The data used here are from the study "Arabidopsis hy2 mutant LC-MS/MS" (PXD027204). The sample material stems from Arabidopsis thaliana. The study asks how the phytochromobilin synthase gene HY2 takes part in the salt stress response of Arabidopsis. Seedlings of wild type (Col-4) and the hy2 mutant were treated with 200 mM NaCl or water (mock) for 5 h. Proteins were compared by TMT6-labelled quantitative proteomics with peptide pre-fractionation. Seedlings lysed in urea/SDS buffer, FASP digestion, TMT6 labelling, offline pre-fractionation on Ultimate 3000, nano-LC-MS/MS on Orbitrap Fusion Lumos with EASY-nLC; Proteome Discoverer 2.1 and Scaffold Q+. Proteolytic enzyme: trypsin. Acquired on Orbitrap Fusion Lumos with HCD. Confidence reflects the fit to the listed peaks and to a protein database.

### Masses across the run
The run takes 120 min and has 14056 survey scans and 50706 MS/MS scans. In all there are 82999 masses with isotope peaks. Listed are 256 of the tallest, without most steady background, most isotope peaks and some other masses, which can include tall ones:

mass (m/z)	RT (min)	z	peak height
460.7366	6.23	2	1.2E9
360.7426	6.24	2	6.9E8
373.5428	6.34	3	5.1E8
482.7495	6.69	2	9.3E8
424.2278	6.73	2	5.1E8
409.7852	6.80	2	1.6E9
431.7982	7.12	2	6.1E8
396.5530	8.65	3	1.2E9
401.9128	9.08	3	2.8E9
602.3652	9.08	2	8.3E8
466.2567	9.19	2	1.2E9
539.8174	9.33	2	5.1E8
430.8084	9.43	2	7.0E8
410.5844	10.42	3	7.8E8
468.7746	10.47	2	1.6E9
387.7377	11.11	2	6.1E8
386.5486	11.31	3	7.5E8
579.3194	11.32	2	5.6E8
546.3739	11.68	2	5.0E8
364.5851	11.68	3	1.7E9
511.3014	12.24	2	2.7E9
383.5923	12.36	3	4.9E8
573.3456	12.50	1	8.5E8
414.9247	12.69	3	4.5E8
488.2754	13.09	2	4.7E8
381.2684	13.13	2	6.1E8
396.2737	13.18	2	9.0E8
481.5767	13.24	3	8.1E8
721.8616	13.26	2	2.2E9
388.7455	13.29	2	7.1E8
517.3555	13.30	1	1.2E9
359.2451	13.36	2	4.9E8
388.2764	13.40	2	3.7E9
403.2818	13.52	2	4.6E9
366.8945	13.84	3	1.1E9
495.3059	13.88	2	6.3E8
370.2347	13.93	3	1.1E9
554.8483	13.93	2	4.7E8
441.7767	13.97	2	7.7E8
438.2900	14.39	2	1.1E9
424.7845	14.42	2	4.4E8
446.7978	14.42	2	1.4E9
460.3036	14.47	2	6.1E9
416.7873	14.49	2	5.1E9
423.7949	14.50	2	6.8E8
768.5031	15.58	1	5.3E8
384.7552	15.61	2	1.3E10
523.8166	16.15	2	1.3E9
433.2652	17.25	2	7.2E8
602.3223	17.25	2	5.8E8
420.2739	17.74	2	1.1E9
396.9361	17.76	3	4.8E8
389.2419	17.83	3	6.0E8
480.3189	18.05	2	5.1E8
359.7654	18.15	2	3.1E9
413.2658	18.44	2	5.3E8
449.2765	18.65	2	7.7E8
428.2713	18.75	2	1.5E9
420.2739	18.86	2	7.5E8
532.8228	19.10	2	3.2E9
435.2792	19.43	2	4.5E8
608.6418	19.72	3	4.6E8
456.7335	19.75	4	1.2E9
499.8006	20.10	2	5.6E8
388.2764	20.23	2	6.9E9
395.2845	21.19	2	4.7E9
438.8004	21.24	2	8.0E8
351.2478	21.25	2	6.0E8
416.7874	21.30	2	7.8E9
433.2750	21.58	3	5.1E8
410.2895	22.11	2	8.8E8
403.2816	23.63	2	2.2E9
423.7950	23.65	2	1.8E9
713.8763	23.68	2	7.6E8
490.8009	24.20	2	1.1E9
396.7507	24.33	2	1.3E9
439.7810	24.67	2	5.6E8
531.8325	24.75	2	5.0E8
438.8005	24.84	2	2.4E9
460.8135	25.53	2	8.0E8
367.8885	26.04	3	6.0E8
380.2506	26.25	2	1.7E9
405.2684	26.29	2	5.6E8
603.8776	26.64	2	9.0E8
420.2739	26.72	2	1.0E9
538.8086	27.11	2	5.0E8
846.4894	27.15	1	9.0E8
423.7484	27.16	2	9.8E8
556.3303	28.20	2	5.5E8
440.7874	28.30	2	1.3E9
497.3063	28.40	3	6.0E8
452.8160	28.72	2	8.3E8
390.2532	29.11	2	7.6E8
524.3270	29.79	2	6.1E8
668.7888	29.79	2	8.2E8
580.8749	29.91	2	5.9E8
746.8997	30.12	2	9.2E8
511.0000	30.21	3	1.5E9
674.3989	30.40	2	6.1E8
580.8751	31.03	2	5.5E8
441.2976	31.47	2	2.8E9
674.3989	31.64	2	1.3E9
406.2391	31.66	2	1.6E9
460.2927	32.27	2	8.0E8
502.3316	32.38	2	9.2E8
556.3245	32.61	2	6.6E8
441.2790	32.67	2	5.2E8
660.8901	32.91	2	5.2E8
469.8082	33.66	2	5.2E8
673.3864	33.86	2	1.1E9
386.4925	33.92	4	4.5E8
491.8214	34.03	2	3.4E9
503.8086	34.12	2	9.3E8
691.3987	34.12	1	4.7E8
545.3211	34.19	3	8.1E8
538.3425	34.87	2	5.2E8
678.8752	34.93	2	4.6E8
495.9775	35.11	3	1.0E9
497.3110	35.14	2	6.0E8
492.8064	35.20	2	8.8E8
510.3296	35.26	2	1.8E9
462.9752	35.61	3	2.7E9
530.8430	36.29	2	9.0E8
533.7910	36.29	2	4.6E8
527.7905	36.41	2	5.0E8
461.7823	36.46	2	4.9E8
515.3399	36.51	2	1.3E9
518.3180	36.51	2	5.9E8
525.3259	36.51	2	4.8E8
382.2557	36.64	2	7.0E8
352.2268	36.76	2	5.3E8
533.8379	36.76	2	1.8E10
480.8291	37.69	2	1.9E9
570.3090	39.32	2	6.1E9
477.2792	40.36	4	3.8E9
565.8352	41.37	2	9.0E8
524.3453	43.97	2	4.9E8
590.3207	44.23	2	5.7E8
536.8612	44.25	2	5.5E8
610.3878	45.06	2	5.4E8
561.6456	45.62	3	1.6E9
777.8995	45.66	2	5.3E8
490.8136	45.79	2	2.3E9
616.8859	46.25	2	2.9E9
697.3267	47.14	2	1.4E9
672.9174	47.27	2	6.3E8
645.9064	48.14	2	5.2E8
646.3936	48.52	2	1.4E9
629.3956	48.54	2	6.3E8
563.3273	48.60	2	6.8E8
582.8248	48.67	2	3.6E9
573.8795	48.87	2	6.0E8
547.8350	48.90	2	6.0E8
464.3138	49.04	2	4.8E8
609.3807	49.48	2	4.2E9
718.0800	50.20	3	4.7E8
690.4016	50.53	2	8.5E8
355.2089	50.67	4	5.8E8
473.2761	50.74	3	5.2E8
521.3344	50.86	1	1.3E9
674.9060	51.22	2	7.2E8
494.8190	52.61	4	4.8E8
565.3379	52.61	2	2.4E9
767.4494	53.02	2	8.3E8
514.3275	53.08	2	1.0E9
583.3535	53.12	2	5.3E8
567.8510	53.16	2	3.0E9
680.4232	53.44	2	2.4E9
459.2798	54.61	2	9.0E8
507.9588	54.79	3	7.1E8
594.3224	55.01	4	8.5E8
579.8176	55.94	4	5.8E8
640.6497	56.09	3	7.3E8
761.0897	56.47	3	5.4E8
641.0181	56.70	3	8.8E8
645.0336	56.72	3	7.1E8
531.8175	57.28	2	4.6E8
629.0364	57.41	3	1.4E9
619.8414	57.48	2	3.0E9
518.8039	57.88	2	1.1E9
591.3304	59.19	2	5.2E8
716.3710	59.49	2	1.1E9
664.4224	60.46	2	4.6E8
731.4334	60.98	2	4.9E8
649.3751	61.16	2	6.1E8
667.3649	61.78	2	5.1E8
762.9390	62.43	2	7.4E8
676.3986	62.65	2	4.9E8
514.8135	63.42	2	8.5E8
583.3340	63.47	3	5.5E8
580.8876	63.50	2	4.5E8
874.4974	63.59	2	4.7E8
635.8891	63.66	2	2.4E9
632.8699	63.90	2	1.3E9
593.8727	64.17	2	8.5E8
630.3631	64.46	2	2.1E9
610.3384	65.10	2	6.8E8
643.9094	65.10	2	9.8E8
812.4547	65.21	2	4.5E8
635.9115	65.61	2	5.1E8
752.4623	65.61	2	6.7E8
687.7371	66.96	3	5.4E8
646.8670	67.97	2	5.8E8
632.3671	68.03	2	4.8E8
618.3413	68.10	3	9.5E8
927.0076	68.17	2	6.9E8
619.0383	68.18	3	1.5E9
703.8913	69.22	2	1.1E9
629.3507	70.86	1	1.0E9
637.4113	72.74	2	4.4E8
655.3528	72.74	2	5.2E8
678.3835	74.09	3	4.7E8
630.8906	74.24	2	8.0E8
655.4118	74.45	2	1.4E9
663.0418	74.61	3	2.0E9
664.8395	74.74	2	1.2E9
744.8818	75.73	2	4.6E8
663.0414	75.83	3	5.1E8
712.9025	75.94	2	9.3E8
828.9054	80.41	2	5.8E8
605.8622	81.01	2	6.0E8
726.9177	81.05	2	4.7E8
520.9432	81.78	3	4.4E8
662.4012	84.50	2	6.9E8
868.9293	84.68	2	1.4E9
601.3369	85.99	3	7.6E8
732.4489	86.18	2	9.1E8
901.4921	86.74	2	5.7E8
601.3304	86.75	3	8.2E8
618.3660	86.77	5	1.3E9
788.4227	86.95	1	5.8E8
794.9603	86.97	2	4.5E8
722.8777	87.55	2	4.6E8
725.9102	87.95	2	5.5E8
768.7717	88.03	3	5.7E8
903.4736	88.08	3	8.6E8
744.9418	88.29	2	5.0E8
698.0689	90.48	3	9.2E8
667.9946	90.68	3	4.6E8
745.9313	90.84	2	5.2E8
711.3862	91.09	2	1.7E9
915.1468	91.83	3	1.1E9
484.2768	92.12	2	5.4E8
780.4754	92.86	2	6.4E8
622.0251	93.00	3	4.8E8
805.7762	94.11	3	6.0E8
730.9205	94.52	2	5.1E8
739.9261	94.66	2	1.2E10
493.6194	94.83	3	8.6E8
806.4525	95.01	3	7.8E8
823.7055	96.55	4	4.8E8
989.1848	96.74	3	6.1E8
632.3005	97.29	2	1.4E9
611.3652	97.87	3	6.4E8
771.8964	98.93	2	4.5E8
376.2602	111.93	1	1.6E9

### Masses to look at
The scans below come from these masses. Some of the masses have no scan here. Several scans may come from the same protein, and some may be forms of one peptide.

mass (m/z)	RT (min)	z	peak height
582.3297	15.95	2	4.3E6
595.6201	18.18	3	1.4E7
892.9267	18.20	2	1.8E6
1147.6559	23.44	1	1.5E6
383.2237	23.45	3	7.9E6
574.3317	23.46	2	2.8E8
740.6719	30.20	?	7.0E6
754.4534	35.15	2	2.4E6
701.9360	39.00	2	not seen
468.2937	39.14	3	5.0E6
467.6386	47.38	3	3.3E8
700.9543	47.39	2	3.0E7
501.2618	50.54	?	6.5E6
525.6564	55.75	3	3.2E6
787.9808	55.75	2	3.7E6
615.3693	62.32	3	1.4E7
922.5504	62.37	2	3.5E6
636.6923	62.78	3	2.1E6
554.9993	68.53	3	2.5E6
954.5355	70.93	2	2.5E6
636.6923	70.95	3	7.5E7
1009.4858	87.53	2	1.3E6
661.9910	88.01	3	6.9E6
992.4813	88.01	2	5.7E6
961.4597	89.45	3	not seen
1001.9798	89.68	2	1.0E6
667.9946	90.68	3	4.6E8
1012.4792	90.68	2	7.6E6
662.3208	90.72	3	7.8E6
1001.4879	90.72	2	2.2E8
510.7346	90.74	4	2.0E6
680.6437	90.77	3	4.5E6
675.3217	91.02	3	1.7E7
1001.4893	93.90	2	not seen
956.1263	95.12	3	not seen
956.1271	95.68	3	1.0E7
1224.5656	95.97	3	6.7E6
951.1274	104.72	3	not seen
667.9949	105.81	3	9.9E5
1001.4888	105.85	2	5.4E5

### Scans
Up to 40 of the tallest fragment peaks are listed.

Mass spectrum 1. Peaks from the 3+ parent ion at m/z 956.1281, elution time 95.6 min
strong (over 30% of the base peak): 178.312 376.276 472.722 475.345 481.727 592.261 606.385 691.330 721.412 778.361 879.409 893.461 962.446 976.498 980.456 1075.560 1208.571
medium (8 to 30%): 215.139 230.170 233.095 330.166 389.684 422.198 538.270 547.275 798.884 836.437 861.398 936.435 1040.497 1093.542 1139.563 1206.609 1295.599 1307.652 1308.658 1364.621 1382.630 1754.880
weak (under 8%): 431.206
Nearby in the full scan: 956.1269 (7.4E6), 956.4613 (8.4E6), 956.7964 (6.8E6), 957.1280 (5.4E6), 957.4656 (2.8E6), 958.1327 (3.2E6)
Assignments: y1+ = 376.276 | y2+ = 475.345 | y3+ = 606.385 | y4+ = 721.412 | y5+ = 836.437 | y6+ = 893.461 | y7+ = 1040.497 | y8+ = 1139.563 | b3+ = 592.261 | b4+ = 691.330 | b5+ = 778.361 | b6+ = 879.409 | b7+ = 980.456 | b8+ = 1093.542 | b9+ = 1208.571 | b10+ = 1295.599 | b11+ = 1382.630 | y7-CH4SO+ = 976.498 | y8-CH4SO+ = 1075.560 | y9-CH4SO+ = 1206.609 | y10-CH4SO+ = 1307.652 | b6-H2O+ = 861.398 | b7-H2O+ = 962.446 | b11-H2O+ = 1364.621 | int. TI = 215.139 | int. TM = 233.095 | int. TID = 330.166 | tag ion = 230.170 | y10-CH4SO+ 13C = 1308.658
Interpretation: [+229.1629]-C[+57.0215]SDVSTTIDSSLTMVM[+15.9949]GDDMVK[+229.1629], very strong

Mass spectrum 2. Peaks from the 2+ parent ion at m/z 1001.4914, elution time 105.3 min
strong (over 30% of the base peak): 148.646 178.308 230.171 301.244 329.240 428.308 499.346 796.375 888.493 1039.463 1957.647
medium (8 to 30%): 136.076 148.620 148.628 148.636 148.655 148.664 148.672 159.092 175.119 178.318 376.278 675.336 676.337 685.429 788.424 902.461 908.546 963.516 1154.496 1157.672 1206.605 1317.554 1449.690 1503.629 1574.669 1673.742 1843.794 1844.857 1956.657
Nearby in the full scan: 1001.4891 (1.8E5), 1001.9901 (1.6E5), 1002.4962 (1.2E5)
Assignments: y1+ = 175.119 | y6+ = 796.375 | y8+ = 1039.463 | y9+ = 1154.496 | y10+ = 1317.554 | y11+ = 1503.629 | y12+ = 1574.669 | y13+ = 1673.742 | b1+ = 329.240 | b2+ = 428.308 | b3+ = 499.346 | b4+ = 685.429 | b6+ = 963.516 | b8+ = 1206.605 | a1+ = 301.244 | immonium Y = 136.076 | immonium W = 159.092 | tag ion = 230.171
Interpretation: [+229.1629]-VVAWYDNEWGYSQR, very strong

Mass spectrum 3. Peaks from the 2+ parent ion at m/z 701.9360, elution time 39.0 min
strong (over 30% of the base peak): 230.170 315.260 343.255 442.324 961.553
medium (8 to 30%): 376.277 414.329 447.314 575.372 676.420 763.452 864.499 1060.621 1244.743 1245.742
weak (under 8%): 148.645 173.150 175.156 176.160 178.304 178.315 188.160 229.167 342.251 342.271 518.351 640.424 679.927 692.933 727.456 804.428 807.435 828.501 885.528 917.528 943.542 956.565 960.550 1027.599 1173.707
Assignments: y1+ = 376.277 | y2+ = 447.314 | y3+ = 518.351 | y4+ = 575.372 | y5+ = 676.420 | y6+ = 763.452 | y7+ = 864.499 | y8+ = 961.553 | y9+ = 1060.621 | b1+ = 343.255 | b2+ = 442.324 | b4+ = 640.424 | b5+ = 727.456 | b6+ = 828.501 | b7+ = 885.528 | b8+ = 956.565 | b9+ = 1027.599 | y8-H2O+ = 943.542 | a1+ = 315.260 | a2+ = 414.329 | precursor-H2O++ = 692.933 | tag ion = 230.170
Interpretation: [+229.1629]-IVPTSTGAAK[+229.1629], very strong

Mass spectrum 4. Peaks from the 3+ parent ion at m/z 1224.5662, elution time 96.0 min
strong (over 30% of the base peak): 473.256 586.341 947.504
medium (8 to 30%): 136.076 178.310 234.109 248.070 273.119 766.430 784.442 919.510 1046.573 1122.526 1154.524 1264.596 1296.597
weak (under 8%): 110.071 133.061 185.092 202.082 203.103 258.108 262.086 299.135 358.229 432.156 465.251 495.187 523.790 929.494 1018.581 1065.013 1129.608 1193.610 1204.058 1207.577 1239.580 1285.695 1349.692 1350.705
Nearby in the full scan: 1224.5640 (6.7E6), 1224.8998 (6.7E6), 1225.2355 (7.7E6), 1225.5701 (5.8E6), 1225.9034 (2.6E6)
Assignments: y1+ = 133.061 | y2+ = 234.109 | y4+ = 495.187 | b2+ = 358.229 | b3+ = 473.256 | b4+ = 586.341 | b6+ = 784.442 | b7+ = 947.504 | b8+ = 1046.573 | b9+ = 1193.610 | b11+ = 1349.692 | b19++ = 1154.524 | b20++ = 1204.058 | b21++ = 1239.580 | b22++ = 1296.597 | b6-H2O+ = 766.430 | b7-H2O+ = 929.494 | b9-CH4SO+ = 1129.608 | b11-CH4SO+ = 1285.695 | a7+ = 919.510 | a8+ = 1018.581 | int. TT-H2O = 185.092 | int. SN = 202.082 | int. TT = 203.103 | int. SC[+57.0215] = 248.070 | int. EQ = 258.108 | int. C[+57.0215]T = 262.086 | int. SNA = 273.119 | immonium H = 110.071 | immonium Y = 136.076 | b11+ 13C = 1350.705
Interpretation: [+229.1629]-GADIPTYVM[+15.9949]GVNEQDYGHDVANIISNASC[+57.0215]TTN, strong

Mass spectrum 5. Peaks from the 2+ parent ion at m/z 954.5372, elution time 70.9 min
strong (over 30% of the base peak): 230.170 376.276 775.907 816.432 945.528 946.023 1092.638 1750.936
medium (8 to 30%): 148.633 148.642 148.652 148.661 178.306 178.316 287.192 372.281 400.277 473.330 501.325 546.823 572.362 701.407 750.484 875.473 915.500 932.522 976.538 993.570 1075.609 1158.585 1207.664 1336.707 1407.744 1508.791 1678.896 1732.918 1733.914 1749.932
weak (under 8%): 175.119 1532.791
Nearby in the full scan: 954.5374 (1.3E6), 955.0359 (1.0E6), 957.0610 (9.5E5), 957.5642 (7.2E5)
Assignments: y1+ = 376.276 | y4+ = 750.484 | y6+ = 993.570 | y7+ = 1092.638 | y7++ = 546.823 | y8+ = 1207.664 | y9+ = 1336.707 | y10+ = 1407.744 | y11+ = 1508.791 | b1+ = 287.192 | b2+ = 400.277 | b3+ = 501.325 | b4+ = 572.362 | b5+ = 701.407 | b6+ = 816.432 | b7+ = 915.500 | b9+ = 1158.585 | b12+ = 1532.791 | y6-NH3+ = 976.538 | y7-NH3+ = 1075.609 | a2+ = 372.281 | a3+ = 473.330 | precursor-H2O++ = 945.528 | precursor-NH3++ = 946.023 | tag ion = 230.170
Interpretation: [+229.1629]-GLTAEDVNEAFRK[+229.1629], very strong

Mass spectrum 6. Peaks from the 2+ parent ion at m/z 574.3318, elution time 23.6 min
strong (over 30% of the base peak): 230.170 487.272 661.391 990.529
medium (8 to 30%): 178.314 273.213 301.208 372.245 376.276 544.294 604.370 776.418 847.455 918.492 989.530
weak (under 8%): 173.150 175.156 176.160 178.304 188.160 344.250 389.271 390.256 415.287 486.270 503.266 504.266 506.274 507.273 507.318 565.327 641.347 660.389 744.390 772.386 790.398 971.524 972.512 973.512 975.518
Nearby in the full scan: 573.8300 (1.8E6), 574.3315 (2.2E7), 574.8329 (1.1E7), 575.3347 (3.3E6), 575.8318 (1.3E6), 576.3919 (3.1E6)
Assignments: y1+ = 376.276 | y2+ = 507.318 | y3+ = 604.370 | y4+ = 661.391 | y5+ = 776.418 | y6+ = 847.455 | b1+ = 301.208 | b2+ = 372.245 | b3+ = 487.272 | b4+ = 544.294 | b5+ = 641.347 | b6+ = 772.386 | a1+ = 273.213 | a2+ = 344.250 | a6+ = 744.390 | precursor-H2O++ = 565.327 | tag ion = 230.170
Interpretation: [+229.1629]-AAN[+0.9840]GPMK[+229.1629], very strong

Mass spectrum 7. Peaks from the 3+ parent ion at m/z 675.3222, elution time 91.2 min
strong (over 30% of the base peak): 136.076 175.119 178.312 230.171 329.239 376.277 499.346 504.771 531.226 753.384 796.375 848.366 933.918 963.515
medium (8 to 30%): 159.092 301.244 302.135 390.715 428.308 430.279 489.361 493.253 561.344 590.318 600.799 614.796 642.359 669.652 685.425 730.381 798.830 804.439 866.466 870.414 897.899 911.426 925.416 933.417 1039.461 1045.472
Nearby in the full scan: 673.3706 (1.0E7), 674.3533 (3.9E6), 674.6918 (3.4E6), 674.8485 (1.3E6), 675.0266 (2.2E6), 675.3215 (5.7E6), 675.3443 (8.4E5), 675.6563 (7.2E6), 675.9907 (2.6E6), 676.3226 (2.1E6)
Against scan 2, this peptide measures about 21.98 Da heavier. Recurring here: scan 2's b1+, b2+, b3+, b4+, y1+, y6+ and y8+.
Assignments: y1+ = 175.119 | y6+ = 796.375 | y7+ = 925.416 | y8+ = 1039.461 | y12++ = 798.830 | y13++ = 848.366 | b1+ = 329.239 | b2+ = 428.308 | b3+ = 499.346 | b4+ = 685.425 | a1+ = 301.244 | precursor-NH3+++ = 669.652 | immonium Y = 136.076 | immonium W = 159.092 | tag ion = 230.171
Interpretation: [+229.1629]-VVAWYDNEWGYSQR, carrying a sodium ion in place of a proton (+21.982 Da) at an undetermined site, strong

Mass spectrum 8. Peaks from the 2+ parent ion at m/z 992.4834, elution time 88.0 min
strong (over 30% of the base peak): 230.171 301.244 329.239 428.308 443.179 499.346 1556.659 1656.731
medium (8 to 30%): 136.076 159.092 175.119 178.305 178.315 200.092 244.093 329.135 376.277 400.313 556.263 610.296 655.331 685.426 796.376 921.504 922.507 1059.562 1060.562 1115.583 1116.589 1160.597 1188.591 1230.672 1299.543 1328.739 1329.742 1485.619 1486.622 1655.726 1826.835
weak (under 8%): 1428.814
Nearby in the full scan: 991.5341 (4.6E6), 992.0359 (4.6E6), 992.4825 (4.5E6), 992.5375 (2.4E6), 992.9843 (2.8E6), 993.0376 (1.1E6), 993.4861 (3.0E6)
Relative to scan 2, the neutral mass is about 18.02 Da lighter. Shared peaks include scan 2's b1+, b2+, b3+, b4+, y1+ and y6+. Shifted by that mass: scan 2's b8+ to 1188.591, y10+ to 1299.543, y11+ to 1485.619, y12+ to 1556.659, y13+ to 1655.726.
Assignments: y1+ = 175.119 | y5+ = 610.296 | y6+ = 796.376 | y10+ = 1299.543 | y11+ = 1485.619 | y12+ = 1556.659 | y13+ = 1655.726 | b1+ = 329.239 | b2+ = 428.308 | b3+ = 499.346 | b4+ = 685.426 | b8+ = 1188.591 | a1+ = 301.244 | a2+ = 400.313 | a8+ = 1160.597 | int. NE = 244.093 | immonium Y = 136.076 | immonium W = 159.092 | tag ion = 230.171 | y11+ 13C = 1486.622 | y13+ 13C = 1656.731
Interpretation: [+229.1629]-VVAWYD[-18.0106]NEWGYSQR, strong

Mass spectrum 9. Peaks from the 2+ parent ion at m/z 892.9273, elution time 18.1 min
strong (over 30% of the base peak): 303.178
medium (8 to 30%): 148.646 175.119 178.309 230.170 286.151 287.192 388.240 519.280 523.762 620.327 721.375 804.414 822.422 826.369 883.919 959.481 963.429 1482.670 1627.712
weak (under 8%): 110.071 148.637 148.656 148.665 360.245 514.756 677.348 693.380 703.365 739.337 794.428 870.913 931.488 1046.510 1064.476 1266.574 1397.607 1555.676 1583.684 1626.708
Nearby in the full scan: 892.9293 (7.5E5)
Assignments: y1+ = 175.119 | y2+ = 303.178 | y6+ = 739.337 | y7+ = 826.369 | y8+ = 963.429 | y9+ = 1064.476 | y11+ = 1266.574 | y12+ = 1397.607 | b1+ = 287.192 | b2+ = 388.240 | b3+ = 519.280 | b4+ = 620.327 | b5+ = 721.375 | b6+ = 822.422 | b7+ = 959.481 | b8+ = 1046.510 | b8++ = 523.762 | b12+ = 1482.670 | y2-NH3+ = 286.151 | b5-H2O+ = 703.365 | b6-H2O+ = 804.414 | b8-H2O++ = 514.756 | a2+ = 360.245 | a5+ = 693.380 | a6+ = 794.428 | a7+ = 931.488 | precursor-H2O++ = 883.919 | immonium H = 110.071 | tag ion = 230.170
Interpretation: [+229.1629]-GTMTTTHSYTGDQR, very strong

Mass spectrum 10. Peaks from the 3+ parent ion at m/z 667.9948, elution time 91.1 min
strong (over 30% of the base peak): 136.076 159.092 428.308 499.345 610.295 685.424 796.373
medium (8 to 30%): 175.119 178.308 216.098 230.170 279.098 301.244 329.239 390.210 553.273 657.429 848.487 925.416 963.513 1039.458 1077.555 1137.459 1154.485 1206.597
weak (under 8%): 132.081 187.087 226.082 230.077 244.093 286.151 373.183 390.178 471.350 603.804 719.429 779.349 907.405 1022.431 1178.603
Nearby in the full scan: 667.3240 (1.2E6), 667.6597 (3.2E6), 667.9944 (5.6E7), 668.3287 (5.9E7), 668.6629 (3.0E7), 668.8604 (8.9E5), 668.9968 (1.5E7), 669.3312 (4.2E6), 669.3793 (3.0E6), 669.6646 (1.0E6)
The same neutral mass as scan 2, at another charge, but 14 min earlier. Recurring here: scan 2's b3+, b4+, b6+, b8+, y1+, y6+, y8+ and y9+.
Assignments: y1+ = 175.119 | y3+ = 390.210 | y4+ = 553.273 | y5+ = 610.295 | y6+ = 796.373 | y7+ = 925.416 | y8+ = 1039.458 | y9+ = 1154.485 | b1+ = 329.239 | b2+ = 428.308 | b3+ = 499.345 | b4+ = 685.424 | b5+ = 848.487 | b6+ = 963.513 | b7+ = 1077.555 | b8+ = 1206.597 | y2-NH3+ = 286.151 | y3-NH3+ = 373.183 | y6-NH3+ = 779.349 | y6-NH3++ = 390.178 | y7-H2O+ = 907.405 | y8-NH3+ = 1022.431 | y9-NH3+ = 1137.459 | a1+ = 301.244 | a3+ = 471.350 | a4+ = 657.429 | a8+ = 1178.603 | int. SQ = 216.098 | int. NE-H2O = 226.082 | int. DN = 230.077 | int. NE = 244.093 | int. YD = 279.098 | immonium Y = 136.076 | immonium W = 159.092 | tag ion = 230.170
Interpretation: [+229.1629]-VVAWYDNEWGYSQR, very strong

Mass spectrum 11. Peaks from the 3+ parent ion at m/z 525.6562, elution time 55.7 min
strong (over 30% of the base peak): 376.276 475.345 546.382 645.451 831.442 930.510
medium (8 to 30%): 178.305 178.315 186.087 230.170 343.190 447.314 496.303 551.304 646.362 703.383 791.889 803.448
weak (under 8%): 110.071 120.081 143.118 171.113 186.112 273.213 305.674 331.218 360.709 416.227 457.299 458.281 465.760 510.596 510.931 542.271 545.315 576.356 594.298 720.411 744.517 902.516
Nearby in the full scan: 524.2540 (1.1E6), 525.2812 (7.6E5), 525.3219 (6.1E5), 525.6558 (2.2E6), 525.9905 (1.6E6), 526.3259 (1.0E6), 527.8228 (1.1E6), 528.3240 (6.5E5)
Assignments: y1+ = 376.276 | y2+ = 475.345 | y3+ = 546.382 | y4+ = 645.451 | y5+ = 744.517 | b2+ = 458.281 | b3+ = 545.315 | b4+ = 646.362 | b5+ = 703.383 | b6+ = 831.442 | b7+ = 930.510 | a6+ = 803.448 | a7+ = 902.516 | int. VA-CO = 143.118 | int. VA = 171.113 | int. GQ = 186.087 | tag ion = 230.170
Interpretation: [+229.1629]-LDSTGQVVAVK[+229.1629], very strong

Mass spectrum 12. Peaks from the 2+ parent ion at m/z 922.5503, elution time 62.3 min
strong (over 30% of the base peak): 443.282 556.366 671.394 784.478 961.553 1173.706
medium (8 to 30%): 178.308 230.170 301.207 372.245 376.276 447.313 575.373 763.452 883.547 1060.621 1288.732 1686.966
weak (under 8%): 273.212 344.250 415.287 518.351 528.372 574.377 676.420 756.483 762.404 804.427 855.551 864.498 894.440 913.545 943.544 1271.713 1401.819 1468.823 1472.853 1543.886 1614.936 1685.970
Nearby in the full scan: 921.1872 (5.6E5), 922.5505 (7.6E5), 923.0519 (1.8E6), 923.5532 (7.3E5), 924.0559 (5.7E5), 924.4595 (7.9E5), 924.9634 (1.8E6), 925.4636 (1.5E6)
Relative to scan 3, this peptide measures about 441.23 Da heavier. Recurring here: scan 3's y2+, y3+, y4+, y5+, y6+, y7+, y8+ and y9+. Moved by the same mass: that scan's b1+ to 784.478 (b6+ here), b2+ to 883.547 (b7+ here), b9+ to 1468.823 (b14+ here).
Assignments: y1+ = 376.276 | y2+ = 447.313 | y3+ = 518.351 | y4+ = 575.373 | y5+ = 676.420 | y6+ = 763.452 | y7+ = 864.498 | y8+ = 961.553 | y9+ = 1060.621 | y10+ = 1173.706 | y11+ = 1288.732 | y12+ = 1401.819 | y13+ = 1472.853 | y14+ = 1543.886 | b1+ = 301.207 | b2+ = 372.245 | b3+ = 443.282 | b4+ = 556.366 | b5+ = 671.394 | b6+ = 784.478 | b7+ = 883.547 | b14+ = 1468.823 | y8-H2O+ = 943.544 | y11-NH3+ = 1271.713 | a1+ = 273.212 | a2+ = 344.250 | a3+ = 415.287 | a4+ = 528.372 | a6+ = 756.483 | a7+ = 855.551 | precursor-H2O++ = 913.545 | tag ion = 230.170
Interpretation: [+229.1629]-AAALN[+0.9840]IVPTSTGAAK[+229.1629], very strong

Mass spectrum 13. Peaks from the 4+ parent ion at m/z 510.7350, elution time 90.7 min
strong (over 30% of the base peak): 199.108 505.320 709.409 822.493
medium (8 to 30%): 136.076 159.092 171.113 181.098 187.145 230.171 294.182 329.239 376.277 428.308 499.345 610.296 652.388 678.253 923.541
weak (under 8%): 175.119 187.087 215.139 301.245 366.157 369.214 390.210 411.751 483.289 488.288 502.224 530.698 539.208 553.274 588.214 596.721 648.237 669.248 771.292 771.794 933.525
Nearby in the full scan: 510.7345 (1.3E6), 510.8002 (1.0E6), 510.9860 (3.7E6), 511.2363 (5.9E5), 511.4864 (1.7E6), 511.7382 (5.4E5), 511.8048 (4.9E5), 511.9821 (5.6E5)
Relative to scan 2, the neutral mass is about 37.94 Da heavier. Recurring here: that scan's b1+, b2+, b3+ and y1+.
Assignments: y1+ = 175.119 | y3+ = 390.210 | y4+ = 553.274 | y5+ = 610.296 | y8++ = 539.208 | y9++ = 596.721 | y10++ = 678.253 | y11++ = 771.292 | b1+ = 329.239 | b2+ = 428.308 | b3+ = 499.345 | y8-NH3++ = 530.698 | y9-NH3++ = 588.214 | y10-H2O++ = 669.248 | a1+ = 301.245 | immonium Y = 136.076 | immonium W = 159.092 | tag ion = 230.171 | y11++ 13C = 771.794
Interpretation: [+229.1629]-VVAWYDNEWGYSQR with a calcium ion in place of two protons (+37.947 Da); the site is not settled, strong

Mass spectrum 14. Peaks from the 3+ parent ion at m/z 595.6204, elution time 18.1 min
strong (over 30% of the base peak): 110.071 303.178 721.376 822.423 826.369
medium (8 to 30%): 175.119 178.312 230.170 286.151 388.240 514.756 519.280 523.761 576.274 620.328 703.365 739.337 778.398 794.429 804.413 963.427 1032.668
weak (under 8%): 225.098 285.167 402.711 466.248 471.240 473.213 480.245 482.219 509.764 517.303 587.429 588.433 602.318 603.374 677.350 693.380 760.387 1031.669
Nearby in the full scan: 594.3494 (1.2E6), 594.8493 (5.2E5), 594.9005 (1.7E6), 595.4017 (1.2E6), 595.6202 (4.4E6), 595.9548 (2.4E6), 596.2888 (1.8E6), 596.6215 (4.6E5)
Same neutral mass as scan 9, at another charge and at about the same time. Shared peaks include scan 9's b5+, b6+, b8++, y1+, y2+, y6+, y7+ and y8+.
Assignments: y1+ = 175.119 | y2+ = 303.178 | y5+ = 576.274 | y6+ = 739.337 | y7+ = 826.369 | y8+ = 963.427 | y8++ = 482.219 | b2+ = 388.240 | b3+ = 519.280 | b4+ = 620.328 | b5+ = 721.376 | b6+ = 822.423 | b7++ = 480.245 | b8++ = 523.761 | y2-H2O+ = 285.167 | y2-NH3+ = 286.151 | y8-H2O++ = 473.213 | b4-H2O+ = 602.318 | b5-H2O+ = 703.365 | b6-H2O+ = 804.413 | b7-H2O++ = 471.240 | b8-H2O++ = 514.756 | a5+ = 693.380 | a6+ = 794.429 | int. HS = 225.098 | immonium H = 110.071 | tag ion = 230.170
Interpretation: [+229.1629]-GTMTTTHSYTGDQR, very strong

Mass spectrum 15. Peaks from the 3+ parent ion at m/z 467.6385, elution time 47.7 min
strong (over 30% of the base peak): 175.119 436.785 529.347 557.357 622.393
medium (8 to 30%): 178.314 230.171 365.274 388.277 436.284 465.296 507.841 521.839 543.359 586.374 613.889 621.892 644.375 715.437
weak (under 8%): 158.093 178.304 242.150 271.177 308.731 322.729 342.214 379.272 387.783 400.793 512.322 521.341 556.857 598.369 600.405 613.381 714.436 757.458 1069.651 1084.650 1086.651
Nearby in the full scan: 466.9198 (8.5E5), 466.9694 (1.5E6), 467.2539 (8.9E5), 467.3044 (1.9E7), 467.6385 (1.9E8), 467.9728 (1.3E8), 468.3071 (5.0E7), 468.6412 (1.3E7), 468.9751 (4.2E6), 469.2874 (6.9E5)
Assignments: y1+ = 175.119 | y5+ = 529.347 | y6+ = 644.375 | y7+ = 757.458 | b2++ = 322.729 | b3++ = 379.272 | b4++ = 436.785 | b5++ = 465.296 | b6++ = 521.839 | b7++ = 557.357 | y1-NH3+ = 158.093 | y2-NH3+ = 271.177 | y3-NH3+ = 342.214 | y5-NH3+ = 512.322 | int. GIA = 242.150 | int. K[+229.1629]LN[+0.9840] = 586.374 | tag ion = 230.171
Interpretation: [+229.1629]-GK[+229.1629]LN[+0.9840]GIALR, very strong

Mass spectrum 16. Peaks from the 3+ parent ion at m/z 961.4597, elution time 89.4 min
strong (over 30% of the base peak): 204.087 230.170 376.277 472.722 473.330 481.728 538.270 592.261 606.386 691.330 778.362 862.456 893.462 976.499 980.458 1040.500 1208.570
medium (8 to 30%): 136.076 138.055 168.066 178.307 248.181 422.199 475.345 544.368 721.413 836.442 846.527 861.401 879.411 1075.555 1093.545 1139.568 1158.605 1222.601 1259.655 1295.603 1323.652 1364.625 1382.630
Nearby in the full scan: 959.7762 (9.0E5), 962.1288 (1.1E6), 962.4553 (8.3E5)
Against scan 1, the neutral mass is about 15.99 Da heavier. Shared peaks include scan 1's y1+, y2+, y3+, y4+, y5+, y6+, y7+ and y8+.
Assignments: y1+ = 376.277 | y2+ = 475.345 | y3+ = 606.386 | y4+ = 721.413 | y5+ = 836.442 | y6+ = 893.462 | y7+ = 1040.500 | y8+ = 1139.568 | b3+ = 592.261 | b4+ = 691.330 | b5+ = 778.362 | b6+ = 879.411 | b7+ = 980.458 | b8+ = 1093.545 | b9+ = 1208.570 | b10+ = 1295.603 | b11+ = 1382.630 | y7-CH4SO+ = 976.499 | y9-CH4SO+ = 1222.601 | y10-CH4SO+ = 1323.652 | b6-H2O+ = 861.401 | b11-H2O+ = 1364.625 | tag ion = 230.170
Interpretation: [+229.1629]-C[+57.0215]SDVSTTIDSSLTM[+15.9949]VM[+15.9949]GDDMVK[+229.1629], very strong

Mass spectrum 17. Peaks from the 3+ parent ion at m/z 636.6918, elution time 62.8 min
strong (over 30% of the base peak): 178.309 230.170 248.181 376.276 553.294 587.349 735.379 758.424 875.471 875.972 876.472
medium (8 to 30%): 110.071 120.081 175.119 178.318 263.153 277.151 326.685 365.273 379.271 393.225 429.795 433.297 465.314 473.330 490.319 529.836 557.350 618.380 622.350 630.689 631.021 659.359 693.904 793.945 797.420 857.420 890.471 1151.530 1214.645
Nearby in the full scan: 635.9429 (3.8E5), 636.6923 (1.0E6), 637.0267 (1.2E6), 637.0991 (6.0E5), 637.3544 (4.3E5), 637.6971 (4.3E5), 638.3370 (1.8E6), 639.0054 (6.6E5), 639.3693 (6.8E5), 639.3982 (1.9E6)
Assignments: y1+ = 175.119 | y3+ = 393.225 | y6+ = 735.379 | y10+ = 1151.530 | b3++ = 379.271 | b4++ = 429.795 | b5++ = 465.314 | b6++ = 529.836 | b7++ = 587.349 | b9++ = 693.904 | b10++ = 758.424 | b11++ = 793.945 | precursor-H2O+++ = 630.689 | precursor-NH3+++ = 631.021 | immonium F = 120.081 | tag ion = 230.170
Interpretation: [+229.1629]-K[+229.1629]GLTAEDVNEAFR, very strong

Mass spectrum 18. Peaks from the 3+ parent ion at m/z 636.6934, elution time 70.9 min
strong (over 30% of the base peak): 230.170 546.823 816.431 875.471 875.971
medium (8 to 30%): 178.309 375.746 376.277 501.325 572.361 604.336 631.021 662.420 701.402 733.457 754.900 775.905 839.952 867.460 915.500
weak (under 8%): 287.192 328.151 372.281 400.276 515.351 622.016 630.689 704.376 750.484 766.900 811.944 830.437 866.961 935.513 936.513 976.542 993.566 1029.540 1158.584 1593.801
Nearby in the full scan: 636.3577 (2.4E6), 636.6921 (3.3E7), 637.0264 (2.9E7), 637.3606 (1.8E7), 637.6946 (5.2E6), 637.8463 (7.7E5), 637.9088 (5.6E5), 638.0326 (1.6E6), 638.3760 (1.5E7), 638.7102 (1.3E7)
The same neutral mass as scan 5, in a different charge state and at about the same time. The peaks in common include scan 5's b5+, b6+, b7+, b9+, y1+, y4+, y6+ and y7++.
Assignments: y1+ = 376.277 | y4+ = 750.484 | y4++ = 375.746 | y6+ = 993.566 | y7++ = 546.823 | y8++ = 604.336 | y10++ = 704.376 | y11++ = 754.900 | b1+ = 287.192 | b2+ = 400.276 | b3+ = 501.325 | b4+ = 572.361 | b5+ = 701.402 | b6+ = 816.431 | b7+ = 915.500 | b8+ = 1029.540 | b9+ = 1158.584 | b12++ = 766.900 | y2-NH3+ = 515.351 | y3-NH3+ = 662.420 | y4-NH3+ = 733.457 | y6-NH3+ = 976.542 | a2+ = 372.281 | precursor-H2O+++ = 630.689 | precursor-NH3+++ = 631.021 | tag ion = 230.170
Interpretation: [+229.1629]-GLTAEDVNEAFRK[+229.1629], very strong

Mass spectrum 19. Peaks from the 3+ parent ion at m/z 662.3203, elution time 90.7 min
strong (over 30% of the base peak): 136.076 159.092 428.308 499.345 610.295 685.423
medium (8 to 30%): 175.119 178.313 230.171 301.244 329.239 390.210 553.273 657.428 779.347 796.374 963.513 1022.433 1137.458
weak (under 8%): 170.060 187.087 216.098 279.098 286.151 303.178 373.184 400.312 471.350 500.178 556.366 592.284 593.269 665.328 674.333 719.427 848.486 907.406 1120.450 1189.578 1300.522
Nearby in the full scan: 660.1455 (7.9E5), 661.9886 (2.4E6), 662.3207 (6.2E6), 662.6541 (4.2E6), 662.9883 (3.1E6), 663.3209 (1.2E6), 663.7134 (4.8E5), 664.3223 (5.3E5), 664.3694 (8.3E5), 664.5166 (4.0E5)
Relative to scan 10, this peptide measures about 17.02 Da lighter. The peaks in common include scan 10's b4+, b5+, b6+, y1+, y3+, y4+, y5+ and y6+. Moved by the same mass: that scan's b8+ to 1189.578, y8+ to 1022.433, y9+ to 1137.458.
Assignments: y1+ = 175.119 | y2+ = 303.178 | y3+ = 390.210 | y4+ = 553.273 | y5+ = 610.295 | y6+ = 796.374 | y8+ = 1022.433 | y9+ = 1137.458 | y10+ = 1300.522 | b1+ = 329.239 | b2+ = 428.308 | b3+ = 499.345 | b4+ = 685.423 | b5+ = 848.486 | b6+ = 963.513 | b8+ = 1189.578 | y2-NH3+ = 286.151 | y3-NH3+ = 373.184 | y5-H2O+ = 592.284 | y5-NH3+ = 593.269 | y6-NH3+ = 779.347 | y7-H2O+ = 907.406 | a1+ = 301.244 | a2+ = 400.312 | a3+ = 471.350 | a4+ = 657.428 | int. SQ = 216.098 | int. YD = 279.098 | immonium Y = 136.076 | immonium W = 159.092 | tag ion = 230.171
Interpretation: [+229.1629]-VVAWYDN[-17.0265]EWGYSQR, moderate

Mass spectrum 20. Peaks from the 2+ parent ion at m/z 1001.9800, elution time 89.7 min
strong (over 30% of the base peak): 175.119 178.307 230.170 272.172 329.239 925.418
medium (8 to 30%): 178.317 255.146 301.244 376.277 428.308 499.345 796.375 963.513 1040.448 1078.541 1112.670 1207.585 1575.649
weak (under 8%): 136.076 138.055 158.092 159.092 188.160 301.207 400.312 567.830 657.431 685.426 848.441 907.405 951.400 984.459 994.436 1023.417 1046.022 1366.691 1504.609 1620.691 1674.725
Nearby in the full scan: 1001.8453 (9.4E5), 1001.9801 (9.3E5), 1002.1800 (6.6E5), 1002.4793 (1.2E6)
Relative to scan 2, the neutral mass is about 0.98 Da heavier. Recurring here: scan 2's b1+, b2+, b3+, b4+, b6+, y1+ and y6+. Shifted by that mass: scan 2's b8+ to 1207.585, y8+ to 1040.448, y11+ to 1504.609, y12+ to 1575.649, y13+ to 1674.725.
Assignments: y1+ = 175.119 | y6+ = 796.375 | y7+ = 925.418 | y8+ = 1040.448 | y11+ = 1504.609 | y12+ = 1575.649 | y13+ = 1674.725 | b1+ = 329.239 | b2+ = 428.308 | b3+ = 499.345 | b4+ = 685.426 | b6+ = 963.513 | b7+ = 1078.541 | b8+ = 1207.585 | y1-NH3+ = 158.092 | y7-H2O+ = 907.405 | y8-NH3+ = 1023.417 | a1+ = 301.244 | a2+ = 400.312 | a4+ = 657.431 | immonium Y = 136.076 | immonium W = 159.092 | tag ion = 230.170
Interpretation: [+229.1629]-VVAWYDN[+0.9840]EWGYSQR, very strong

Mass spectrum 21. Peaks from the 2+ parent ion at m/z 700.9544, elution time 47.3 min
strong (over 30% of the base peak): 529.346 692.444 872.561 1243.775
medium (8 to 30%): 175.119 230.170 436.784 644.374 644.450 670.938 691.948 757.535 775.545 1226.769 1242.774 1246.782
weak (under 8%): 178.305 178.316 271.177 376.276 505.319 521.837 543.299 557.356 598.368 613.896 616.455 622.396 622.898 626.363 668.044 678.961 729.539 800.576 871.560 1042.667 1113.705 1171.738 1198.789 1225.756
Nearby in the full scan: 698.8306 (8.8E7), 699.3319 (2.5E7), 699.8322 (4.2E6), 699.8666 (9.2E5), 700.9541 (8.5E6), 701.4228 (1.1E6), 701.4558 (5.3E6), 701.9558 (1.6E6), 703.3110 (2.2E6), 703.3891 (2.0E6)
The same neutral mass as scan 15, at another charge and at about the same time. Shared peaks include that scan's b4++, b6++, b7++, y1+, y5+ and y6+.
Assignments: y1+ = 175.119 | y5+ = 529.346 | y6+ = 644.374 | b2+ = 644.450 | b3+ = 757.535 | b4+ = 872.561 | b4++ = 436.784 | b6+ = 1042.667 | b6++ = 521.837 | b7+ = 1113.705 | b7++ = 557.356 | b8++ = 613.896 | y2-NH3+ = 271.177 | a2+ = 616.455 | a3+ = 729.539 | precursor-H2O++ = 691.948 | precursor-NH3++ = 692.444 | tag ion = 230.170
Interpretation: [+229.1629]-GK[+229.1629]LN[+0.9840]GIALR, very strong

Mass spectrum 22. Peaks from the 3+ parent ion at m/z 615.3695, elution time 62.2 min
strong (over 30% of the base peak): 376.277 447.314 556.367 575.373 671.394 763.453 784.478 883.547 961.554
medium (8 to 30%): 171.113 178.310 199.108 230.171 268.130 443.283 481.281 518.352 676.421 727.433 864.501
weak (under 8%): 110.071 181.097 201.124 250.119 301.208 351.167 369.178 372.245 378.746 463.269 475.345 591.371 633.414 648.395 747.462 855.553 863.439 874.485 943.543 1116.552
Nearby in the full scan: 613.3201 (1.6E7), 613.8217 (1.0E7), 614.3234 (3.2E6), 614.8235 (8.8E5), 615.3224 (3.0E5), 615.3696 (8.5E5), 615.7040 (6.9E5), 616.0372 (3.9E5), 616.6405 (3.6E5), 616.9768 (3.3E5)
Same neutral mass as scan 12, in a different charge state and at about the same time. Recurring here: that scan's y1+, y2+, y3+, y4+, y5+, y6+, y7+ and y8+.
Assignments: y1+ = 376.277 | y2+ = 447.314 | y3+ = 518.352 | y4+ = 575.373 | y5+ = 676.421 | y6+ = 763.453 | y7+ = 864.501 | y8+ = 961.554 | y8++ = 481.281 | b1+ = 301.208 | b2+ = 372.245 | b3+ = 443.283 | b4+ = 556.367 | b5+ = 671.394 | b6+ = 784.478 | b7+ = 883.547 | y8-H2O+ = 943.543 | a7+ = 855.553 | int. PT-CO = 171.113 | int. PT-H2O = 181.097 | int. PT = 199.108 | tag ion = 230.171
Interpretation: [+229.1629]-AAALN[+0.9840]IVPTSTGAAK[+229.1629], very strong

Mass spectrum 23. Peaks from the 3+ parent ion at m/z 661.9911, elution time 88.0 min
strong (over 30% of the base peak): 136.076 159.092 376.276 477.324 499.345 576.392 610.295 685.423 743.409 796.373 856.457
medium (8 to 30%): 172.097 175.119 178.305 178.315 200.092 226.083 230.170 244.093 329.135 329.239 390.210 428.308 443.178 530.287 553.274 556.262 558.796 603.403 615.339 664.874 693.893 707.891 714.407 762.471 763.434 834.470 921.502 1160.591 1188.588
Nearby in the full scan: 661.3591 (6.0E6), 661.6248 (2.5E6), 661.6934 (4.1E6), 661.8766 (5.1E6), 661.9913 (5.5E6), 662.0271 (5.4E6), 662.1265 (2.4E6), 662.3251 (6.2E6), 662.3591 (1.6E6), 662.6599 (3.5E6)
The same neutral mass as scan 8, at another charge and at about the same time. Recurring here: that scan's b1+, b2+, b3+, b4+, b8+, y1+, y5+ and y6+.
Assignments: y1+ = 175.119 | y3+ = 390.210 | y4+ = 553.274 | y5+ = 610.295 | y6+ = 796.373 | b1+ = 329.239 | b2+ = 428.308 | b3+ = 499.345 | b4+ = 685.423 | b8+ = 1188.588 | a8+ = 1160.591 | int. NE-H2O = 226.083 | int. NE = 244.093 | immonium Y = 136.076 | immonium W = 159.092 | tag ion = 230.170
Interpretation: [+229.1629]-VVAWYD[-18.0106]NEWGYSQR, moderate; alternatively [+229.1629]-VVAWYDNE[-18.0106]WGYSQR, very weak
The peaks do not settle the modification site.

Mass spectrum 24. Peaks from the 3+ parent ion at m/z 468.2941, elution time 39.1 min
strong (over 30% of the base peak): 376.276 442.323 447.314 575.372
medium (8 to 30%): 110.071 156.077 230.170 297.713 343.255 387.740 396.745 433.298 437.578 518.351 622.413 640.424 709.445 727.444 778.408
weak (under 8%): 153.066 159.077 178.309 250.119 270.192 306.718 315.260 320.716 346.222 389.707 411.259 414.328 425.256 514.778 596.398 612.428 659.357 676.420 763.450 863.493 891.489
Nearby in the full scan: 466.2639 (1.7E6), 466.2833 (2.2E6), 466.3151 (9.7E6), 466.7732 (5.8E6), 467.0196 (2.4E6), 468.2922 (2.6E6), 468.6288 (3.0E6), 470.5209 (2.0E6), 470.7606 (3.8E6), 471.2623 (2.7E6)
The same neutral mass as scan 3, at another charge and at about the same time. Recurring here: scan 3's b2+, b4+, y1+, y2+, y3+, y4+, y5+ and y6+.
Assignments: y1+ = 376.276 | y2+ = 447.314 | y3+ = 518.351 | y4+ = 575.372 | y5+ = 676.420 | y6+ = 763.450 | b1+ = 343.255 | b2+ = 442.323 | b4+ = 640.424 | b4-H2O+ = 622.413 | b5-H2O+ = 709.445 | a1+ = 315.260 | a2+ = 414.328 | a4+ = 612.428 | int. TG = 159.077 | tag ion = 230.170
Interpretation: [+229.1629]-IVPTSTGAAK[+229.1629], very strong

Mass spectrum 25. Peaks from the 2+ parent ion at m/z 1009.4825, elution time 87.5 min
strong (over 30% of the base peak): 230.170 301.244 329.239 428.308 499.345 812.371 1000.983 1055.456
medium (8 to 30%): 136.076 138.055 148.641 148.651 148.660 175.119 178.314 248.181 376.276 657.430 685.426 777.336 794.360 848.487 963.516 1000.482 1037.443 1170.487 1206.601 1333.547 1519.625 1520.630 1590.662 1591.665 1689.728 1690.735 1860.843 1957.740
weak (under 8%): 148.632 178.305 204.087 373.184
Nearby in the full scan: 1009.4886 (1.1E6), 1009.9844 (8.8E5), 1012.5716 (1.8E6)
Relative to scan 2, the neutral mass is about 15.98 Da heavier. Recurring here: scan 2's b1+, b2+, b3+, b4+, b6+, b8+ and y1+. Moved by the same mass: scan 2's y6+ to 812.371, y8+ to 1055.456, y9+ to 1170.487, y10+ to 1333.547, y11+ to 1519.625.
Assignments: y1+ = 175.119 | y6+ = 812.371 | y8+ = 1055.456 | y9+ = 1170.487 | y10+ = 1333.547 | y11+ = 1519.625 | y12+ = 1590.662 | y13+ = 1689.728 | b1+ = 329.239 | b2+ = 428.308 | b3+ = 499.345 | b4+ = 685.426 | b5+ = 848.487 | b6+ = 963.516 | b8+ = 1206.601 | y3-NH3+ = 373.184 | y6-H2O+ = 794.360 | y8-H2O+ = 1037.443 | a1+ = 301.244 | a4+ = 657.430 | precursor-H2O++ = 1000.482 | immonium Y = 136.076 | tag ion = 230.170 | precursor-H2O++ 13C = 1000.983 | y11+ 13C = 1520.630 | y12+ 13C = 1591.665 | y13+ 13C = 1690.735
Interpretation: [+229.1629]-VVAWYDNEW[+15.9949]GYSQR, moderate

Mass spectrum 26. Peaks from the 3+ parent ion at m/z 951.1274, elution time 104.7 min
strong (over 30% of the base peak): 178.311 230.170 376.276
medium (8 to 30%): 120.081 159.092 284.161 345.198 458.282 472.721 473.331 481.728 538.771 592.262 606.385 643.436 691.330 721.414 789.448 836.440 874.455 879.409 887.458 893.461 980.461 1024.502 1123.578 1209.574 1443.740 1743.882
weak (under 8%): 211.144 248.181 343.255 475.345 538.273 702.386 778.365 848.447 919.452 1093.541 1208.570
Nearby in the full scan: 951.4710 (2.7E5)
Assignments: y1+ = 376.276 | y2+ = 475.345 | y3+ = 606.385 | y4+ = 721.414 | y5+ = 836.440 | y6+ = 893.461 | y7+ = 1024.502 | y8+ = 1123.578 | b3+ = 592.262 | b4+ = 691.330 | b5+ = 778.365 | b6+ = 879.409 | b7+ = 980.461 | b8+ = 1093.541 | b9+ = 1208.570 | tag ion = 230.170 | b9+ 13C = 1209.574
Interpretation: [+229.1629]-C[+57.0215]SDVSTTIDSSLTMVMGDDMVK[+229.1629] as its M+1 isotope, very strong

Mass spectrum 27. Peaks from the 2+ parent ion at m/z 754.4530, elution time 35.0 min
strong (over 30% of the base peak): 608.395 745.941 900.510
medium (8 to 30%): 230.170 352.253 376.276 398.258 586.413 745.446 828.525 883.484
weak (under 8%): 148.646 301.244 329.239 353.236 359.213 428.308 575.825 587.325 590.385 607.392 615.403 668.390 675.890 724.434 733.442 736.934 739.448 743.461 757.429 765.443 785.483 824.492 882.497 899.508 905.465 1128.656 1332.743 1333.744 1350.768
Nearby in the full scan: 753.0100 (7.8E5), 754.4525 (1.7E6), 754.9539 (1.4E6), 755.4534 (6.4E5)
Assignments: y1+ = 376.276 | y3+ = 586.413 | b1+ = 329.239 | b2+ = 428.308 | b5+ = 785.483 | b6-NH3+ = 905.465 | a1+ = 301.244 | precursor-H2O++ = 745.446 | precursor-NH3++ = 745.941 | tag ion = 230.170
Interpretation: [+229.1629]-VVSNRDPLK[+229.1629], carrying a sodium ion in place of a proton (+21.982 Da) at an undetermined site, weak

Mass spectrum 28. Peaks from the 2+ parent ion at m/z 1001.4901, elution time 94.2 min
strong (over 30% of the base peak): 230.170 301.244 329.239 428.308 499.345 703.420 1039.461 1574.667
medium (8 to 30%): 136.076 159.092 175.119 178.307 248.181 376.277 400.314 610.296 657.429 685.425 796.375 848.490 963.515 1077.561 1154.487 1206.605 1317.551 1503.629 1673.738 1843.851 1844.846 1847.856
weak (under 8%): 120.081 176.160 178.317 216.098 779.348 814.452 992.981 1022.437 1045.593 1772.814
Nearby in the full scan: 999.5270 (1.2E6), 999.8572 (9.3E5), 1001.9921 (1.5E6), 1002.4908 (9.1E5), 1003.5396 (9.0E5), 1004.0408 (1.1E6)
The same precursor as scan 2, but 11 min earlier. Shared peaks include scan 2's y1+, y6+, y8+, y9+, y10+, y11+, y12+ and y13+.
Assignments: y1+ = 175.119 | y5+ = 610.296 | y6+ = 796.375 | y8+ = 1039.461 | y9+ = 1154.487 | y10+ = 1317.551 | y11+ = 1503.629 | y12+ = 1574.667 | y13+ = 1673.738 | b1+ = 329.239 | b2+ = 428.308 | b3+ = 499.345 | b4+ = 685.425 | b5+ = 848.490 | b6+ = 963.515 | b7+ = 1077.561 | b8+ = 1206.605 | y6-NH3+ = 779.348 | y8-NH3+ = 1022.437 | a1+ = 301.244 | a2+ = 400.314 | a4+ = 657.429 | precursor-NH3++ = 992.981 | int. SQ = 216.098 | immonium Y = 136.076 | immonium W = 159.092 | tag ion = 230.170
Interpretation: [+229.1629]-VVAWYDNEWGYSQR, very strong

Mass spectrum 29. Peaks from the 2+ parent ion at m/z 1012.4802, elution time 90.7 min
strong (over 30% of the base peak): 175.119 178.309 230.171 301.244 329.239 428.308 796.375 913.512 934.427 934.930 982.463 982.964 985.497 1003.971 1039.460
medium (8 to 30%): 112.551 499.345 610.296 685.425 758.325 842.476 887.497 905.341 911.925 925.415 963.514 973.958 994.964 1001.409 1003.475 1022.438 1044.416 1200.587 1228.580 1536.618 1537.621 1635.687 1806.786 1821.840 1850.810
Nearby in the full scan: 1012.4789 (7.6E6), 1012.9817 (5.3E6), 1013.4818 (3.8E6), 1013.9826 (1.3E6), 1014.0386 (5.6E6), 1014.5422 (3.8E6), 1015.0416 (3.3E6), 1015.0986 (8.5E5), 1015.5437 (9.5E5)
Same neutral mass as scan 7, at another charge. The peaks in common include scan 7's b1+, b2+, b3+, b4+, y1+, y6+, y7+ and y8+.
Assignments: y1+ = 175.119 | y5+ = 610.296 | y6+ = 796.375 | y7+ = 925.415 | y8+ = 1039.460 | b1+ = 329.239 | b2+ = 428.308 | b3+ = 499.345 | b4+ = 685.425 | b6+ = 985.497 | b8+ = 1228.580 | y8-NH3+ = 1022.438 | a1+ = 301.244 | a8+ = 1200.587 | precursor-H2O++ = 1003.475 | precursor-NH3++ = 1003.971 | tag ion = 230.171
Interpretation: [+229.1629]-VVAWYDNEWGYSQR with a sodium ion in place of a proton (+21.982 Da); the site is not settled, strong

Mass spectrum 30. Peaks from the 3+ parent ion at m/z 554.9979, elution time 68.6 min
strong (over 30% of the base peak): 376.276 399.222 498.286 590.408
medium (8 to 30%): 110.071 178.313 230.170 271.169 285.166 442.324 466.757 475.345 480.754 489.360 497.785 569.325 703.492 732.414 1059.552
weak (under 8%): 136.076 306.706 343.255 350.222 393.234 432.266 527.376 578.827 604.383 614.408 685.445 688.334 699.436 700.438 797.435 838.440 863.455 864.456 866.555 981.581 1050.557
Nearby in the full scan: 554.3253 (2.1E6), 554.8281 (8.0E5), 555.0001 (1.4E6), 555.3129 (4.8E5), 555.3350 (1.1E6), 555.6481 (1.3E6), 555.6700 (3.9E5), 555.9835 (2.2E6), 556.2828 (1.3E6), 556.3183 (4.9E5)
Assignments: y1+ = 376.276 | y2+ = 489.360 | y3+ = 590.408 | y4+ = 703.492 | y5+ = 866.555 | y6+ = 981.581 | b2+ = 432.266 | b3+ = 569.325 | b3++ = 285.166 | b5+ = 797.435 | b5++ = 399.222 | b6++ = 480.754 | immonium H = 110.071 | immonium Y = 136.076 | tag ion = 230.170
Interpretation: [+229.1629]-TTHLDYLTLK[+229.1629], very strong

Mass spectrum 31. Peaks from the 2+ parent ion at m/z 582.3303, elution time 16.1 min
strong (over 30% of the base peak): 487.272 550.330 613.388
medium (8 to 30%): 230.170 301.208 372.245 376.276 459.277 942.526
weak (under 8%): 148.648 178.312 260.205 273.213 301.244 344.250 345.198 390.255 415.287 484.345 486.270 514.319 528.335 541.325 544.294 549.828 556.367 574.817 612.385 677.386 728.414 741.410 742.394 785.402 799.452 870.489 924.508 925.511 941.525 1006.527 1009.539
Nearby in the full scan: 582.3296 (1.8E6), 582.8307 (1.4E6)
Relative to scan 6, the neutral mass is about 16.00 Da heavier. The peaks in common include scan 6's b1+, b2+, b3+, b4+ and y1+. Shifted by that mass: scan 6's y4+ to 677.386.
Assignments: y1+ = 376.276 | y4+ = 677.386 | b1+ = 301.208 | b2+ = 372.245 | b3+ = 487.272 | b4+ = 544.294 | y3-CH4SO+ = 556.367 | y4-CH4SO+ = 613.388 | y5-CH4SO+ = 728.414 | y6-CH4SO+ = 799.452 | a1+ = 273.213 | a2+ = 344.250 | a3+ = 459.277 | precursor-CH4SO++ = 550.330 | tag ion = 230.170
Interpretation: [+229.1629]-AAN[+0.9840]GPM[+15.9949]K[+229.1629], strong

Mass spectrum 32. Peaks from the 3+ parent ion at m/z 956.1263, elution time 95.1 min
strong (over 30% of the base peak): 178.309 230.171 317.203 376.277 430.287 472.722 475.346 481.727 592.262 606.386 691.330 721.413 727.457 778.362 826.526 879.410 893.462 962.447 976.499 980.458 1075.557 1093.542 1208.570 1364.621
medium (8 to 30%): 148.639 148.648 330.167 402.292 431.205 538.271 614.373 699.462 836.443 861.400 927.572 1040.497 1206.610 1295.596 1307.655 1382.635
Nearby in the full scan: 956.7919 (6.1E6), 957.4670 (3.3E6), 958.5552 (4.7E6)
Same precursor as scan 1. Shared peaks include scan 1's b11+, y1+, y2+, y3+, y4+, y5+, y6+ and y7+.
Assignments: y1+ = 376.277 | y2+ = 475.346 | y3+ = 606.386 | y4+ = 721.413 | y5+ = 836.443 | y6+ = 893.462 | y7+ = 1040.497 | b3+ = 592.262 | b4+ = 691.330 | b5+ = 778.362 | b6+ = 879.410 | b7+ = 980.458 | b8+ = 1093.542 | b9+ = 1208.570 | b10+ = 1295.596 | b11+ = 1382.635 | y7-CH4SO+ = 976.499 | y9-CH4SO+ = 1206.610 | y10-CH4SO+ = 1307.655 | b6-H2O+ = 861.400 | b7-H2O+ = 962.447 | b11-H2O+ = 1364.621 | int. TID = 330.167 | tag ion = 230.171
Interpretation: [+229.1629]-C[+57.0215]SDVSTTIDSSLTMVM[+15.9949]GDDMVK[+229.1629], strong

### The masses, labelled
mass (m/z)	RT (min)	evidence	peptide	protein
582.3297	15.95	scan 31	[+229.1629]-AAN[+0.9840]GPM[+15.9949]K[+229.1629]	GAPB
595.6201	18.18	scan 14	[+229.1629]-GTMTTTHSYTGDQR	GAPB (or a close relative)
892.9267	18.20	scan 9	[+229.1629]-GTMTTTHSYTGDQR	GAPB (or a close relative)
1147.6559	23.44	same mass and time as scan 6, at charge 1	[+229.1629]-AAN[+0.9840]GPMK[+229.1629]	GAPB
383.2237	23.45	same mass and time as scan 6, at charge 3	[+229.1629]-AAN[+0.9840]GPMK[+229.1629]	GAPB
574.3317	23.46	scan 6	[+229.1629]-AAN[+0.9840]GPMK[+229.1629]	GAPB
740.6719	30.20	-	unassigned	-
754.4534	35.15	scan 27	[+229.1629]-VVSNRDPLK[+229.1629] + a sodium ion in place of a proton (+21.982 Da) (site open) (uncertain)	GAPB, if the peptide is right
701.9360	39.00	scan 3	[+229.1629]-IVPTSTGAAK[+229.1629]	GAPB (or a close relative)
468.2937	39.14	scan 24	[+229.1629]-IVPTSTGAAK[+229.1629]	GAPB (or a close relative)
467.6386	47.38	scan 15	[+229.1629]-GK[+229.1629]LN[+0.9840]GIALR	GAPB (or a close relative)
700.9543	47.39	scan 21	[+229.1629]-GK[+229.1629]LN[+0.9840]GIALR	GAPB (or a close relative)
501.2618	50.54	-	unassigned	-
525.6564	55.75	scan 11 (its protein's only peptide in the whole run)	[+229.1629]-LDSTGQVVAVK[+229.1629]	PBS1 (rests on one peptide)
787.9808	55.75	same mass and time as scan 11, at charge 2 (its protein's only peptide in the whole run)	[+229.1629]-LDSTGQVVAVK[+229.1629]	PBS1 (rests on one peptide)
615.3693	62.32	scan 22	[+229.1629]-AAALN[+0.9840]IVPTSTGAAK[+229.1629]	GAPB (or a close relative)
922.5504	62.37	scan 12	[+229.1629]-AAALN[+0.9840]IVPTSTGAAK[+229.1629]	GAPB (or a close relative)
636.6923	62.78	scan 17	[+229.1629]-K[+229.1629]GLTAEDVNEAFR	GAPB
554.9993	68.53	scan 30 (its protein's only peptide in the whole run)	[+229.1629]-TTHLDYLTLK[+229.1629]	Organic solute transporter ostalpha protein (DUF300) (A0A5S9TTU7) (rests on one peptide)
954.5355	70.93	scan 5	[+229.1629]-GLTAEDVNEAFRK[+229.1629]	GAPB
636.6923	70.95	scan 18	[+229.1629]-GLTAEDVNEAFRK[+229.1629]	GAPB
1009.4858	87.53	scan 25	[+229.1629]-VVAWYDNEW[+15.9949]GYSQR (uncertain)	GAPB, if the peptide is right
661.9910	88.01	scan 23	[+229.1629]-VVAWYD[-18.0106]NEWGYSQR (site uncertain)	GAPB
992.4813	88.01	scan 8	[+229.1629]-VVAWYD[-18.0106]NEWGYSQR	GAPB
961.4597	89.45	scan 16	[+229.1629]-C[+57.0215]SDVSTTIDSSLTM[+15.9949]VM[+15.9949]GDDMVK[+229.1629]	GAPB
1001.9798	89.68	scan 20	[+229.1629]-VVAWYDN[+0.9840]EWGYSQR	GAPB
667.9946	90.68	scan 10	[+229.1629]-VVAWYDNEWGYSQR	GAPB
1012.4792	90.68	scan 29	[+229.1629]-VVAWYDNEWGYSQR with a sodium ion in place of a proton (+21.982 Da) (unlocalised)	GAPB
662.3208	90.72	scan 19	[+229.1629]-VVAWYDN[-17.0265]EWGYSQR (uncertain)	GAPB, if the peptide is right
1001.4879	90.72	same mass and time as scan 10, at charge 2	[+229.1629]-VVAWYDNEWGYSQR	GAPB
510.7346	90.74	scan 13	[+229.1629]-VVAWYDNEWGYSQR, carrying a calcium ion in place of two protons (+37.947 Da) at an undetermined site	GAPB
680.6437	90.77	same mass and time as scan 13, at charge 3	[+229.1629]-VVAWYDNEWGYSQR with a calcium ion in place of two protons (+37.947 Da); the site is not settled	GAPB
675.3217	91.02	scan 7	[+229.1629]-VVAWYDNEWGYSQR with a sodium ion in place of a proton (+21.982 Da) (unlocalised)	GAPB
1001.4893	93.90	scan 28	[+229.1629]-VVAWYDNEWGYSQR	GAPB
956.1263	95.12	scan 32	[+229.1629]-C[+57.0215]SDVSTTIDSSLTMVM[+15.9949]GDDMVK[+229.1629]	GAPB
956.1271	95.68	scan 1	[+229.1629]-C[+57.0215]SDVSTTIDSSLTMVM[+15.9949]GDDMVK[+229.1629]	GAPB
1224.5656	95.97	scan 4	[+229.1629]-GADIPTYVM[+15.9949]GVNEQDYGHDVANIISNASC[+57.0215]TTN	GAPB
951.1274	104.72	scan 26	[+229.1629]-C[+57.0215]SDVSTTIDSSLTMVMGDDMVK[+229.1629] as its M+1 isotope	GAPB
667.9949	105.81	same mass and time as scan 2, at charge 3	[+229.1629]-VVAWYDNEWGYSQR	GAPB
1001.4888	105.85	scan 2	[+229.1629]-VVAWYDNEWGYSQR	GAPB

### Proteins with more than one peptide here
- Scans 1, 2, 3, 4, 5, 6, 7, 8, 9, 10, 12, 13, 14, 15, 16, 17, 18, 20, 21, 22, 23, 24, 26, 28, 29, 31 and 32: 10 peptides of Glyceraldehyde-3-phosphate dehydrogenase GAPB, chloroplastic (GAPB, P25857). These scans cover residues 207-238, 256-269, 283-297, 308-316, 334-354 and 371-406 of its 447 residues. 4 of the peptides could also come from a close relative. Scans 19, 25 and 27 may belong here too.